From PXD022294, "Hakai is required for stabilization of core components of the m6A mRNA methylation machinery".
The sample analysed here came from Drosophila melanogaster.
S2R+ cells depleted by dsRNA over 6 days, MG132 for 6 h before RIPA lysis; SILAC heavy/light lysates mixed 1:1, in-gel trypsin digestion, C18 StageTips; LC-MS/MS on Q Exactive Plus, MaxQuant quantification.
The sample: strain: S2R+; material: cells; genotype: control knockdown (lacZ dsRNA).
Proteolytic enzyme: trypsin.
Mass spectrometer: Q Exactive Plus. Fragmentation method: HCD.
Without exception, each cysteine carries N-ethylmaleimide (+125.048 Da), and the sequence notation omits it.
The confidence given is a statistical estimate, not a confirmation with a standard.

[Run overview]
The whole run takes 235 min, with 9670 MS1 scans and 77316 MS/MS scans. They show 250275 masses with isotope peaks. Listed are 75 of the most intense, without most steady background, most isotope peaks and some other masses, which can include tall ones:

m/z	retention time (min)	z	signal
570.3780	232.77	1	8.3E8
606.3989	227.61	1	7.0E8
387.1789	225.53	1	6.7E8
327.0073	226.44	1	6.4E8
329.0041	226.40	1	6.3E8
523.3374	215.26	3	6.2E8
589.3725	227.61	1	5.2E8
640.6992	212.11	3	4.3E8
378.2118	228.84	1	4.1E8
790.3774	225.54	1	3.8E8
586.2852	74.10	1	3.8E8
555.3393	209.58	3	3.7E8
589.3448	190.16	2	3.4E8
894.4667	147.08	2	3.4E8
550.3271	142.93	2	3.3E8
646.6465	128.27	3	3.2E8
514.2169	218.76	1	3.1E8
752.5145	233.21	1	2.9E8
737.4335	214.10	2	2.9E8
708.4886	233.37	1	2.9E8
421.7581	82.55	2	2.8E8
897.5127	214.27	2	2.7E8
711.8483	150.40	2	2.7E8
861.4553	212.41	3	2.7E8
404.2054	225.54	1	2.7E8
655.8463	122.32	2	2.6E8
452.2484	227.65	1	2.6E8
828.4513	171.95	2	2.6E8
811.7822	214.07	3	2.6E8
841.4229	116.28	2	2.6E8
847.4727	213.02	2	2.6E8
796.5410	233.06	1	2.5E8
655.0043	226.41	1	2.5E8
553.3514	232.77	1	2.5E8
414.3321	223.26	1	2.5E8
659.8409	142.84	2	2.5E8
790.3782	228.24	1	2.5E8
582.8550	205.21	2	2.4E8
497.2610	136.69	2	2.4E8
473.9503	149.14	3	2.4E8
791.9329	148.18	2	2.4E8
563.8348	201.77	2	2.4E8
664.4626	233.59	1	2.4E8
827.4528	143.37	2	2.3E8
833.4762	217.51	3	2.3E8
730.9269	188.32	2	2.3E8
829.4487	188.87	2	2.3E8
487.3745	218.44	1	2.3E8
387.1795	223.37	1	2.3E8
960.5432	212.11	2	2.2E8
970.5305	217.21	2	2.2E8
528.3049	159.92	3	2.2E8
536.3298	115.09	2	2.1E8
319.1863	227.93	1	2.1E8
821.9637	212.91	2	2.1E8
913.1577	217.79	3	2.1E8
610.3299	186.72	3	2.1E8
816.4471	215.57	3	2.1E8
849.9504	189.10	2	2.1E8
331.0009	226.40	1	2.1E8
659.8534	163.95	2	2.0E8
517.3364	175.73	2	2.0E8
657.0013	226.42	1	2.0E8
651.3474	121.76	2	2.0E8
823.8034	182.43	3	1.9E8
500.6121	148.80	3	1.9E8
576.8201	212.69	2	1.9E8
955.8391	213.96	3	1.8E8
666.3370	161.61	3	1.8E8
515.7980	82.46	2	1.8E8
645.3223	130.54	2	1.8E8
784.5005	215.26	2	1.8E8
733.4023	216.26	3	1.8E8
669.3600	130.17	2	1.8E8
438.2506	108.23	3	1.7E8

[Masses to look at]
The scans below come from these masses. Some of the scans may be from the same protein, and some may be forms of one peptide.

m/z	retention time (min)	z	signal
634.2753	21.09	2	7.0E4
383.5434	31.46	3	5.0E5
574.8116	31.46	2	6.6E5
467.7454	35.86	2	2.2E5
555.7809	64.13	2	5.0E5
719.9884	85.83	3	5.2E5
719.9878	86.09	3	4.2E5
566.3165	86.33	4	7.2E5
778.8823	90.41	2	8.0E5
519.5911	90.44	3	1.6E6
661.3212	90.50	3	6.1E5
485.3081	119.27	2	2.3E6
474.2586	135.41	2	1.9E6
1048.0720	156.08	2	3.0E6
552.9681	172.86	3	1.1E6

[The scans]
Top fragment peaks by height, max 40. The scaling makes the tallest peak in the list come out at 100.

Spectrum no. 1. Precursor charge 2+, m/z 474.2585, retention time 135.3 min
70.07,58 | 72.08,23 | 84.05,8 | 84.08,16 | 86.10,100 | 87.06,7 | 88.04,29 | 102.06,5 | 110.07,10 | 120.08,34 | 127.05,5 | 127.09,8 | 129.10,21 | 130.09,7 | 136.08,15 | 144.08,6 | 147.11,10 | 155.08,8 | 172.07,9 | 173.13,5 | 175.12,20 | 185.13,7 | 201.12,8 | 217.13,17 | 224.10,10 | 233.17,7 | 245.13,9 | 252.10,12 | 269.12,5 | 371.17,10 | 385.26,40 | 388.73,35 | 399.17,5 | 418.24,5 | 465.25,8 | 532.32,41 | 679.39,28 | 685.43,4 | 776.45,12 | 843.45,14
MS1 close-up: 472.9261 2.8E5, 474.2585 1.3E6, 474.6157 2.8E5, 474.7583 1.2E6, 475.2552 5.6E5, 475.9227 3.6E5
Fragment matches: 175.12 -> y1 +R, 385.26 -> y3 +PL, 532.32 -> y4 +F, 679.39 -> y5 +F, 776.45 -> y6 +P, 388.73 -> y6++, 172.07 -> b2 +NG, 269.12 -> b3 +P, 252.10 -> b3-NH3, 399.17 -> b4-NH3, 87.06 -> a1, 144.08 -> a2, 465.25 -> prec-H2O++, 127.09 -> int(GP-CO), 155.08 -> int(GP), 217.13 -> int(PF-CO), 245.13 -> int(PF), 70.07 -> Imm-P, 86.10 -> Imm-L/I, 120.08 -> Imm-F
Suggested sequence: NGPFFPLR (confidence 99%)
Protein: Contactin (Cont, Q9VN14)

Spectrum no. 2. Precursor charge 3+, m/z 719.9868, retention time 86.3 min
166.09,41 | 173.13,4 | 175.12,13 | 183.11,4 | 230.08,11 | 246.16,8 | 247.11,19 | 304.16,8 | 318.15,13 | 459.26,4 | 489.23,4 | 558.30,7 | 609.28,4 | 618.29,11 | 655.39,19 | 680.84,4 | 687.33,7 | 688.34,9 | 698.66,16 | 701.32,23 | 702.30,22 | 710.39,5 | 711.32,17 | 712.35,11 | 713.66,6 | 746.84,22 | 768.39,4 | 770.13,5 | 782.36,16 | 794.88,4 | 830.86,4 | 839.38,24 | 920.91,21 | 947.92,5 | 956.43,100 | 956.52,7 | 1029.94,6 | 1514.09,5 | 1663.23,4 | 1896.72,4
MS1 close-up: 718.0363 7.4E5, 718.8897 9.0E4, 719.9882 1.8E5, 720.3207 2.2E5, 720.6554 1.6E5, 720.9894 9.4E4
Fragment matches: 175.12 -> y1 +R, 304.16 -> y2 +E, 618.29 -> y10++, 711.32 -> y12++ +GE, 746.84 -> y13++ +A, 782.36 -> y14++ +A, 839.38 -> y15++ +N, 920.91 -> y16++ +Y, 956.43 -> y17++ +A, 1029.94 -> y18++ +M[Oxidation], 247.11 -> b2 +VM[Oxidation], 318.15 -> b3 +A, 609.28 -> y10-H2O++, 830.86 -> y15-NH3++, 947.92 -> y17-NH3++, 183.11 -> b2-CH4SO, 698.66 -> prec-CH4SO+++
Suggested sequence: VM[Oxidation]AYNAAGEGPESERFEER (confidence 99%)
Protein: Contactin (Cont, Q9VN14)

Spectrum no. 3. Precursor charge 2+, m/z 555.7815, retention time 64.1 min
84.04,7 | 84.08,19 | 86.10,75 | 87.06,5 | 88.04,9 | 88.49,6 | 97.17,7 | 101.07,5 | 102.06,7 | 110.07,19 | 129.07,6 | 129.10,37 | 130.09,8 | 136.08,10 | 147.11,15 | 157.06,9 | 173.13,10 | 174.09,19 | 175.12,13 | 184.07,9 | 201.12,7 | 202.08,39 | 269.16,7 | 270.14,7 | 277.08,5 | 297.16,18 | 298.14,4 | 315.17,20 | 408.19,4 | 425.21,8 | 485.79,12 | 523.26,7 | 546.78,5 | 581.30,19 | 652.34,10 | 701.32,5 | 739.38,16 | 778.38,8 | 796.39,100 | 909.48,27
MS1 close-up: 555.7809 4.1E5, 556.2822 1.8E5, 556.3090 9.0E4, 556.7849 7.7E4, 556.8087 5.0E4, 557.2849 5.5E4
Fragment matches: 175.12 -> y1 +R, 425.21 -> y3 +SY, 581.30 -> y5 +GV, 652.34 -> y6 +A, 739.38 -> y7 +S, 796.39 -> y8 +G, 909.48 -> y9 +I, 202.08 -> b2 +NS, 315.17 -> b3 +I, 408.19 -> y3-NH3, 778.38 -> y8-H2O, 184.07 -> b2-H2O, 297.16 -> b3-H2O, 298.14 -> b3-NH3, 87.06 -> a1, 174.09 -> a2, 546.78 -> prec-H2O++, 101.07 -> int(AG-CO), 129.07 -> int(AG), 173.13 -> int(SI-CO), 201.12 -> int(SI), 86.10 -> Imm-L/I, 136.08 -> Imm-Y
Suggested sequence: NSIGSAGVSYR (confidence 99%)
Protein: Contactin (Cont, Q9VN14)

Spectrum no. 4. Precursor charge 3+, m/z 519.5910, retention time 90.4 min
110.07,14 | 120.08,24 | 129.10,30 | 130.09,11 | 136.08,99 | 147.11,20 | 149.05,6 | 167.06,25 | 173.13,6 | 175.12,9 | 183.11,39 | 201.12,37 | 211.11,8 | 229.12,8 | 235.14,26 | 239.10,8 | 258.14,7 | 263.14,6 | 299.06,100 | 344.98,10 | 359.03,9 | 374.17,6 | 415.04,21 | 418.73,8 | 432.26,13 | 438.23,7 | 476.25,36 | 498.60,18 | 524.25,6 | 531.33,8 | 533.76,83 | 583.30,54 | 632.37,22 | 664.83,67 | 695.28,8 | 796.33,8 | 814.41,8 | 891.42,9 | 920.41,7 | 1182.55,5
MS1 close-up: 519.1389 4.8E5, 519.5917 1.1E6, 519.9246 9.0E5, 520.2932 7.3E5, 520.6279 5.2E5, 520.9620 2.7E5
Fragment matches: 147.11 -> y1 +K, 438.23 -> y3 +YQ, 418.73 -> y6++ +RLE, 476.25 -> y7++ +D, 533.76 -> y8++ +D, 583.30 -> y9++ +V, 664.83 -> y10++ +Y, 229.12 -> b2 +EV, 129.10 -> y1-H2O, 130.09 -> y1-NH3, 258.14 -> y2-NH3, 211.11 -> b2-H2O, 374.17 -> b3-H2O, 201.12 -> a2, 235.14 -> int(VY-CO), 263.14 -> int(VY), 136.08 -> Imm-Y
Suggested sequence: EVYVDDRLEYQK (confidence 99%)
Protein: Contactin (Cont, Q9VN14)

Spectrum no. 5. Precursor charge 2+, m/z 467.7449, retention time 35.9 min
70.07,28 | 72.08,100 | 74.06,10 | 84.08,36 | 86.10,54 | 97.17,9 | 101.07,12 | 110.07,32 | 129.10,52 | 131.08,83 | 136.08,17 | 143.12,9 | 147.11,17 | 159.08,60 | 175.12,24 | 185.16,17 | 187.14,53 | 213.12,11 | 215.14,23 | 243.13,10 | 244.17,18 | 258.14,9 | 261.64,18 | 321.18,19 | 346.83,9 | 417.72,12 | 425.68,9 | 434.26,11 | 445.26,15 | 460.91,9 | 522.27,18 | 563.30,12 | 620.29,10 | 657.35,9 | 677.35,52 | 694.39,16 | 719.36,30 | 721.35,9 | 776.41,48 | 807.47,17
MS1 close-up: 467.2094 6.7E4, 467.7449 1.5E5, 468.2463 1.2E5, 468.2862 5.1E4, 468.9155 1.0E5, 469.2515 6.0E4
Fragment matches: 147.11 -> y1 +K, 321.18 -> y3 +SS, 434.26 -> y4 +I, 563.30 -> y5 +E, 677.35 -> y6 +N, 776.41 -> y7 +V, 159.08 -> b2 +SA, 258.14 -> b3 +V, 129.10 -> y1-H2O, 131.08 -> a2, 215.14 -> int(EI-CO), 243.13 -> int(EI), 72.08 -> Imm-V, 84.08 -> Imm-K-NH3, 86.10 -> Imm-L/I
Suggested sequence: SAVNEISSK (confidence 99%)
Protein: Contactin (Cont, Q9VN14)

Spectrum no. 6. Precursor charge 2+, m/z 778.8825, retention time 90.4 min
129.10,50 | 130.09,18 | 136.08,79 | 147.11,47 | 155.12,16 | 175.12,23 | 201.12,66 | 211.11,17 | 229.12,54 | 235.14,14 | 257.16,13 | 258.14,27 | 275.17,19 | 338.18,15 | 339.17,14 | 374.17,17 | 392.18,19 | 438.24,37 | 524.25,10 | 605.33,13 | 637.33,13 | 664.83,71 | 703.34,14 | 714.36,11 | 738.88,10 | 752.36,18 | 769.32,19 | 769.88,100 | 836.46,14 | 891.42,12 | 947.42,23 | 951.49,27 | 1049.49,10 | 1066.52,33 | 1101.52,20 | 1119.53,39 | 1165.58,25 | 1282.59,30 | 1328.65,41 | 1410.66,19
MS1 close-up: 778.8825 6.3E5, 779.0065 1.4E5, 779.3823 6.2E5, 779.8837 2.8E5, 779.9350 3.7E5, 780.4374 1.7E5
Same neutral mass as scan 4, at another charge and at about the same time. The peaks in common include scan 4's b2, y1, y3 and y10++.
Fragment matches: 147.11 -> y1 +K, 275.17 -> y2 +Q, 438.24 -> y3 +Y, 836.46 -> y6 +RLE, 951.49 -> y7 +D, 1066.52 -> y8 +D, 1165.58 -> y9 +V, 1328.65 -> y10 +Y, 664.83 -> y10++, 714.36 -> y11++ +V, 229.12 -> b2 +EV, 392.18 -> b3 +Y, 1119.53 -> b9, 1282.59 -> b10 +Y, 1410.66 -> b11 +Q, 129.10 -> y1-H2O, 130.09 -> y1-NH3, 257.16 -> y2-H2O, 258.14 -> y2-NH3, 1049.49 -> y8-NH3, 211.11 -> b2-H2O, 374.17 -> b3-H2O, 1101.52 -> b9-H2O, 201.12 -> a2, 769.88 -> prec-H2O++, 136.08 -> Imm-Y
Suggested sequence: EVYVDDRLEYQK (confidence 99%)
Protein: Contactin (Cont, Q9VN14)

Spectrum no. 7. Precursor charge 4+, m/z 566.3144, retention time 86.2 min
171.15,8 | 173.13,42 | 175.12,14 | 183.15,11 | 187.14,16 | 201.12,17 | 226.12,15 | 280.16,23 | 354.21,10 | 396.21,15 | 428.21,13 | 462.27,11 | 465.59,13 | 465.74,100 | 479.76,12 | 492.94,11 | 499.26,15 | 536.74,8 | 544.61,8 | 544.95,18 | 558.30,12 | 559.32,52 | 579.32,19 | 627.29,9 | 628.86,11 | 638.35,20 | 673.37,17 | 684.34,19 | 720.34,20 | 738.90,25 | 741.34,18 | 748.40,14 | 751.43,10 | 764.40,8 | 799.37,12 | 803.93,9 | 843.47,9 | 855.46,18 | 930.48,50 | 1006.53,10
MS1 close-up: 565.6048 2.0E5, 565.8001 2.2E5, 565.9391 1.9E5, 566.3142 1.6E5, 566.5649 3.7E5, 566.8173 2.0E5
Fragment matches: 175.12 -> y1 +R, 462.27 -> y4 +STV, 559.32 -> y5 +P, 280.16 -> y5++, 673.37 -> y6 +N, 843.47 -> y8 +GI, 1006.53 -> y9 +Y, 855.46 -> y16++, 579.32 -> b11++, 628.86 -> b12++ +V, 738.90 -> b14++ +YG, 492.94 -> b14+++, 354.21 -> int(PQK)
Suggested sequence: KAPQKPPSSVHVYGINPSTVR (confidence 90%)
Protein: Contactin (Cont, Q9VN14)
Probable co-eluting peptide: RNVEGQDM[Oxidation]LYQSLK, charge 3, m/z 566.28; its peaks: 499.26 -> b4, 638.35 -> y5, 751.43 -> y6, 799.37 -> b7

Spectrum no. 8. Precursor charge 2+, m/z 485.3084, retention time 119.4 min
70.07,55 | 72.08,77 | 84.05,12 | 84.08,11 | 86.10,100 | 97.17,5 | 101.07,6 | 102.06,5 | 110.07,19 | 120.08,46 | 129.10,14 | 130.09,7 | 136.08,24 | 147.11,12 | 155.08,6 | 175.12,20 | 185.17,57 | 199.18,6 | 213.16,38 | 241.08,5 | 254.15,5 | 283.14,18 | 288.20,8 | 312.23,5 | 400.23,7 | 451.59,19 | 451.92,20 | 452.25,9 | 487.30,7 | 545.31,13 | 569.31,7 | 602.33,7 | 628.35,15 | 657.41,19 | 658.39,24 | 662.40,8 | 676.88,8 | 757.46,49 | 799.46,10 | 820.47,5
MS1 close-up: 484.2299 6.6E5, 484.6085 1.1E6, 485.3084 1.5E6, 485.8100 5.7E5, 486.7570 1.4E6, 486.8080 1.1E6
Fragment matches: 175.12 -> y1 +R, 288.20 -> y2 +I, 545.31 -> y4 +QE, 658.39 -> y5 +L, 757.46 -> y6 +V, 213.16 -> b2 +VI, 312.23 -> b3 +V, 185.17 -> a2, 72.08 -> Imm-V, 84.05 -> Imm-E-H2O, 86.10 -> Imm-L/I, 101.07 -> Imm-Q, 102.06 -> Imm-E
Suggested sequence: VIVLQEIR (confidence 99%)
Protein: Contactin (Cont, Q9VN14)

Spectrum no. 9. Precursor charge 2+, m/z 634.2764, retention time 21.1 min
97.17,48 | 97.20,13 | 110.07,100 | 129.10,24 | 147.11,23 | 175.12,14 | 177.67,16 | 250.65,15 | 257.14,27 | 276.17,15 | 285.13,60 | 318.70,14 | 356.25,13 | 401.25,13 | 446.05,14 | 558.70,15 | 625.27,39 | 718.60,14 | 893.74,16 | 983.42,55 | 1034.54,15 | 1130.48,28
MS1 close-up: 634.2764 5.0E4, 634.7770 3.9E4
Fragment matches: 147.11 -> y1 +K, 983.42 -> y9, 1130.48 -> y10 +F, 285.13 -> b2 +HF, 129.10 -> y1-H2O, 257.14 -> a2, 625.27 -> prec-H2O++, 110.07 -> Imm-H
Suggested sequence: HFSTDSEESTK (confidence 90%)
Protein: Holocarboxylase synthetase, isoform C (Hcs, A0A0B4LGM5)

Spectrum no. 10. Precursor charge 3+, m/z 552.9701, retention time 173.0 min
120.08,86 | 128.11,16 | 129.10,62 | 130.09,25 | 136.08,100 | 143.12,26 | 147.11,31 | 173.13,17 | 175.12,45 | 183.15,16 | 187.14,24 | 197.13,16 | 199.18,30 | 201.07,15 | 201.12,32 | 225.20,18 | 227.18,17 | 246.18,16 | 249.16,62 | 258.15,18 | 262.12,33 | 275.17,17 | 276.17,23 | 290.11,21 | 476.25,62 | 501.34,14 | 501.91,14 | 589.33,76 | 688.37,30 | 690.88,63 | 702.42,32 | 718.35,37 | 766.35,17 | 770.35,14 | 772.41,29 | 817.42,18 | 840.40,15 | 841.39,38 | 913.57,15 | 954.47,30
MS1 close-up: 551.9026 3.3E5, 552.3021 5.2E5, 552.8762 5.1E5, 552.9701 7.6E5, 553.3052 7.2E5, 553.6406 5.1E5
Fragment matches: 147.11 -> y1 +K, 275.17 -> y2 +Q, 501.34 -> y4 +LL, 913.57 -> y8, 690.88 -> y13++, 772.41 -> y14++ +Y, 129.10 -> y1-H2O, 130.09 -> y1-NH3, 258.15 -> y2-NH3, 249.16 -> a2, 136.08 -> Imm-Y
Suggested sequence: LYSADGHALIDLLQK (confidence 90%)
Protein: Nicotinate phosphoribosyltransferase (Naprt, Q9VQX4)

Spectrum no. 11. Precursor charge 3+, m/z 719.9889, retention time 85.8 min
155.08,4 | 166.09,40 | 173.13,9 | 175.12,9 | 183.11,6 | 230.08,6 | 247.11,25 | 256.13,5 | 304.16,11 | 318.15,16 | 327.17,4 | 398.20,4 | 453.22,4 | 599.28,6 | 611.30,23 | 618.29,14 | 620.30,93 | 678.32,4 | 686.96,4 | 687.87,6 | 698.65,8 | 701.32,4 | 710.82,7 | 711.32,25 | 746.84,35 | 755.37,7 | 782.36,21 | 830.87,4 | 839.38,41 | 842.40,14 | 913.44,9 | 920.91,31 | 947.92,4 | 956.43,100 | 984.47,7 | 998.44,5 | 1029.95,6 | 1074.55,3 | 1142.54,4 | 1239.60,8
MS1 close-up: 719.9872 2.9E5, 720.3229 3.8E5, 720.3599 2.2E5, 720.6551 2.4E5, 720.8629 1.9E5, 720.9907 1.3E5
Same precursor as scan 2 and at about the same time. Recurring here: that scan's y10++, y12++, y13++, y14++, y15++, y16++, y17++ and y18++.
Fragment matches: 175.12 -> y1 +R, 304.16 -> y2 +E, 618.29 -> y10++, 711.32 -> y12++ +GE, 746.84 -> y13++ +A, 782.36 -> y14++ +A, 839.38 -> y15++ +N, 920.91 -> y16++ +Y, 956.43 -> y17++ +A, 1029.95 -> y18++ +M[Oxidation], 686.96 -> y18+++, 247.11 -> b2 +VM[Oxidation], 318.15 -> b3 +A, 830.87 -> y15-NH3++, 947.92 -> y17-NH3++, 183.11 -> b2-CH4SO, 698.65 -> prec-CH4SO+++, 155.08 -> int(GP)
Suggested sequence: VM[Oxidation]AYNAAGEGPESERFEER (confidence 99%)
Protein: Contactin (Cont, Q9VN14)
Probable co-eluting peptide: SLPGTAASGVSSSYR, charge 2, m/z 720.36; its peaks: 599.28 -> y5, 755.37 -> y7, 842.40 -> y8, 913.44 -> y9, 984.47 -> y10, 1142.54 -> y12, 1239.60 -> y13

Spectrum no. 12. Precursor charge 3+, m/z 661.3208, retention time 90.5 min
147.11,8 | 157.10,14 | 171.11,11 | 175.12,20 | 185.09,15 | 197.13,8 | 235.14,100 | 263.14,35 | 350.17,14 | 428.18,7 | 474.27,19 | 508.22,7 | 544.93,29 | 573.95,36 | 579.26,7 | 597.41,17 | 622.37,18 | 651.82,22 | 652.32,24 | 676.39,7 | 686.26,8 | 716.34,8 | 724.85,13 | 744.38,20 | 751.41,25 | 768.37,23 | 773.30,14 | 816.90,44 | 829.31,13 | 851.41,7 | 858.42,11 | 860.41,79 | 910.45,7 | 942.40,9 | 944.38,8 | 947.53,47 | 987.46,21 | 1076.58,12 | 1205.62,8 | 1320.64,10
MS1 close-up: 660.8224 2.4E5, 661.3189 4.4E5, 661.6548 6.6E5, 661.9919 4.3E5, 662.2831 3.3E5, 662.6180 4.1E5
Fragment matches: 175.12 -> y1 +R, 622.37 -> y5, 751.41 -> y6 +E, 947.53 -> y8 +PV, 474.27 -> y8++, 1076.58 -> y9 +E, 1205.62 -> y10 +E, 1320.64 -> y11 +D, 724.85 -> y12++ +Q, 768.37 -> y13++ +S, 816.90 -> y14++ +P, 544.93 -> y14+++, 860.41 -> y15++ +S, 573.95 -> y15+++, 263.14 -> b2 +YV, 350.17 -> b3 +S, 651.82 -> y11-H2O++, 716.34 -> y12-NH3++, 851.41 -> y15-H2O++, 235.14 -> a2, 157.10 -> int(SP-CO), 185.09 -> int(SP), 197.13 -> int(PV), 428.18 -> int(PSQD), 686.26 -> int(PSQDEE), 652.32 -> y11-H2O++ M+1
Suggested sequence: YVSPSQDEEPVEGYKVR (confidence 99%)
Protein: Contactin (Cont, Q9VN14)

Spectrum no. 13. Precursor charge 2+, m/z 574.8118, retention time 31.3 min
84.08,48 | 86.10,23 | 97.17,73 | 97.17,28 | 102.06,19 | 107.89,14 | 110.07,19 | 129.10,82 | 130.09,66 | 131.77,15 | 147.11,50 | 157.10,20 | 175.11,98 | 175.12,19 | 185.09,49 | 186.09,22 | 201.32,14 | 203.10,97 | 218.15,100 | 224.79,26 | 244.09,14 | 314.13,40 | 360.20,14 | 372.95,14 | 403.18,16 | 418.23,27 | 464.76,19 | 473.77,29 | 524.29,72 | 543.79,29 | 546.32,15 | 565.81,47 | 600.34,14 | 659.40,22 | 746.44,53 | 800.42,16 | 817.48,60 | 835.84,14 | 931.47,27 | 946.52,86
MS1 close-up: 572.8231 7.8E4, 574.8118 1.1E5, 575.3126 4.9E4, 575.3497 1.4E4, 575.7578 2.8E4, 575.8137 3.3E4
Fragment matches: 147.11 -> y1 +K, 218.15 -> y2 +A, 418.23 -> y4 +AE, 546.32 -> y5 +K, 659.40 -> y6 +L, 746.44 -> y7 +S, 817.48 -> y8 +A, 946.52 -> y9 +E, 473.77 -> y9++, 524.29 -> y10++ +T, 203.10 -> b2 +TT, 403.18 -> b4 +EA, 931.47 -> b9, 129.10 -> y1-H2O, 130.09 -> y1-NH3, 464.76 -> y9-H2O++, 185.09 -> b2-H2O, 314.13 -> b3-H2O, 175.11 -> a2, 565.81 -> prec-H2O++, 84.08 -> Imm-K-NH3, 86.10 -> Imm-L/I, 102.06 -> Imm-E
Suggested sequence: TTEASLKAEAK (confidence 99%)
Protein: Holocarboxylase synthetase, isoform C (Hcs, A0A0B4LGM5)

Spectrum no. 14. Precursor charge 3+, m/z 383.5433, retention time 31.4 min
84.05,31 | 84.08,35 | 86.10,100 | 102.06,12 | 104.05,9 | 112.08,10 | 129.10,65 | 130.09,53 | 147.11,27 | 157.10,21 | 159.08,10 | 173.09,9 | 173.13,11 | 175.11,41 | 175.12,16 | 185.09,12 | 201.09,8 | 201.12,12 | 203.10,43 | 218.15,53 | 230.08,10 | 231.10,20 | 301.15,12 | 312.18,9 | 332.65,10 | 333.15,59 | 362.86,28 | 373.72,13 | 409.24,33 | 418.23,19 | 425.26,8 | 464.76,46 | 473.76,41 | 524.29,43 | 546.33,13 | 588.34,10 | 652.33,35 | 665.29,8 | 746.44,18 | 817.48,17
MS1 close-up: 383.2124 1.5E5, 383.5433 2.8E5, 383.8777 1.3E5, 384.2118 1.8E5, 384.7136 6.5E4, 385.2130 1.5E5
The same neutral mass as scan 13, in a different charge state and at about the same time. Shared peaks include scan 13's y1, y2, y4, y5, y7, y8, y9++ and y10++.
Fragment matches: 147.11 -> y1 +K, 218.15 -> y2 +A, 418.23 -> y4 +AE, 546.33 -> y5 +K, 746.44 -> y7 +SL, 373.72 -> y7++, 817.48 -> y8 +A, 409.24 -> y8++, 473.76 -> y9++ +E, 524.29 -> y10++ +T, 203.10 -> b2 +TT, 129.10 -> y1-H2O, 130.09 -> y1-NH3, 201.12 -> y2-NH3, 464.76 -> y9-H2O++, 185.09 -> b2-H2O, 175.11 -> a2, 159.08 -> int(AS), 173.09 -> int(EA-CO), 201.09 -> int(EA), 231.10 -> int(TE), 84.05 -> Imm-E-H2O, 84.08 -> Imm-K-NH3, 86.10 -> Imm-L/I, 102.06 -> Imm-E
Suggested sequence: TTEASLKAEAK (confidence 99%)
Protein: Holocarboxylase synthetase, isoform C (Hcs, A0A0B4LGM5)

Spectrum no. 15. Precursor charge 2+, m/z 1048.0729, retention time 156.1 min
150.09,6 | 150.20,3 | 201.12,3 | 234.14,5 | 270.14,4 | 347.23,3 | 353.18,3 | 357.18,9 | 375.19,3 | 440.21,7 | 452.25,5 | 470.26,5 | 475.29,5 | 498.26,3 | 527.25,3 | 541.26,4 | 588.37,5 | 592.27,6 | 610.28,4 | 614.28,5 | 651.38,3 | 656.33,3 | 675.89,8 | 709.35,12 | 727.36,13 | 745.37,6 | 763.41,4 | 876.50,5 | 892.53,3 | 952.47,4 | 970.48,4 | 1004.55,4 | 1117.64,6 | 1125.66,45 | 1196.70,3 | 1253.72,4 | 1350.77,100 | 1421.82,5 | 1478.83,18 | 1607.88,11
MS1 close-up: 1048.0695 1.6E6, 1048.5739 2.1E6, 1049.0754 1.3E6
Fragment matches: 234.14 -> y2 +SK, 347.23 -> y3 +I, 475.29 -> y4 +Q, 588.37 -> y5 +I, 1125.66 -> y11, 1196.70 -> y12 +A, 1253.72 -> y13 +G, 1350.77 -> y14 +P, 675.89 -> y14++, 1421.82 -> y15 +A, 1478.83 -> y16 +G, 1607.88 -> y17 +E, 375.19 -> b4, 745.37 -> b8, 970.48 -> b11 +PGA, 270.14 -> b3-H2O, 357.18 -> b4-H2O, 470.26 -> b5-H2O, 656.33 -> b7-H2O, 727.36 -> b8-H2O, 952.47 -> b11-H2O, 201.12 -> int(SI)
Suggested sequence: TSVSIEGAPGAPGGVQVIQISK (confidence 99%)
Protein: Contactin (Cont, Q9VN14)

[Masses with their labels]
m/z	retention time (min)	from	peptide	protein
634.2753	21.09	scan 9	HFSTDSEESTK	Hcs
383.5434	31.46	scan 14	TTEASLKAEAK	Hcs
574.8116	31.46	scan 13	TTEASLKAEAK	Hcs
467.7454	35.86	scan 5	SAVNEISSK	Cont
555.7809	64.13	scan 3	NSIGSAGVSYR	Cont
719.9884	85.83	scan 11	VM[Oxidation]AYNAAGEGPESERFEER	Cont
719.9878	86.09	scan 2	VM[Oxidation]AYNAAGEGPESERFEER	Cont
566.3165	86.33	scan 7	KAPQKPPSSVHVYGINPSTVR	Cont
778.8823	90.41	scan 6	EVYVDDRLEYQK	Cont
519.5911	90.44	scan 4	EVYVDDRLEYQK	Cont
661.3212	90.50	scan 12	YVSPSQDEEPVEGYKVR	Cont
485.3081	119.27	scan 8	VIVLQEIR	Cont
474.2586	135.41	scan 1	NGPFFPLR	Cont
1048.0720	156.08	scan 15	TSVSIEGAPGAPGGVQVIQISK	Cont
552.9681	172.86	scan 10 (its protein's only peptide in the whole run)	LYSADGHALIDLLQK	Naprt (rests on one peptide)

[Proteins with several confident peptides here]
- Scans 1, 2, 3, 4, 5, 6, 7, 8, 11, 12 and 15: 9 peptides of Contactin (Cont, Q9VN14). These scans cover residues 119-129, 403-414, 552-559, 842-849, 927-957, 1232-1250, 1254-1274 and 1279-1295 of its 1390 residues.
- Scans 9, 13 and 14: 2 peptides of Holocarboxylase synthetase, isoform C (Hcs, A0A0B4LGM5). These scans cover residues 312-322 and 582-592 of its 1047 residues.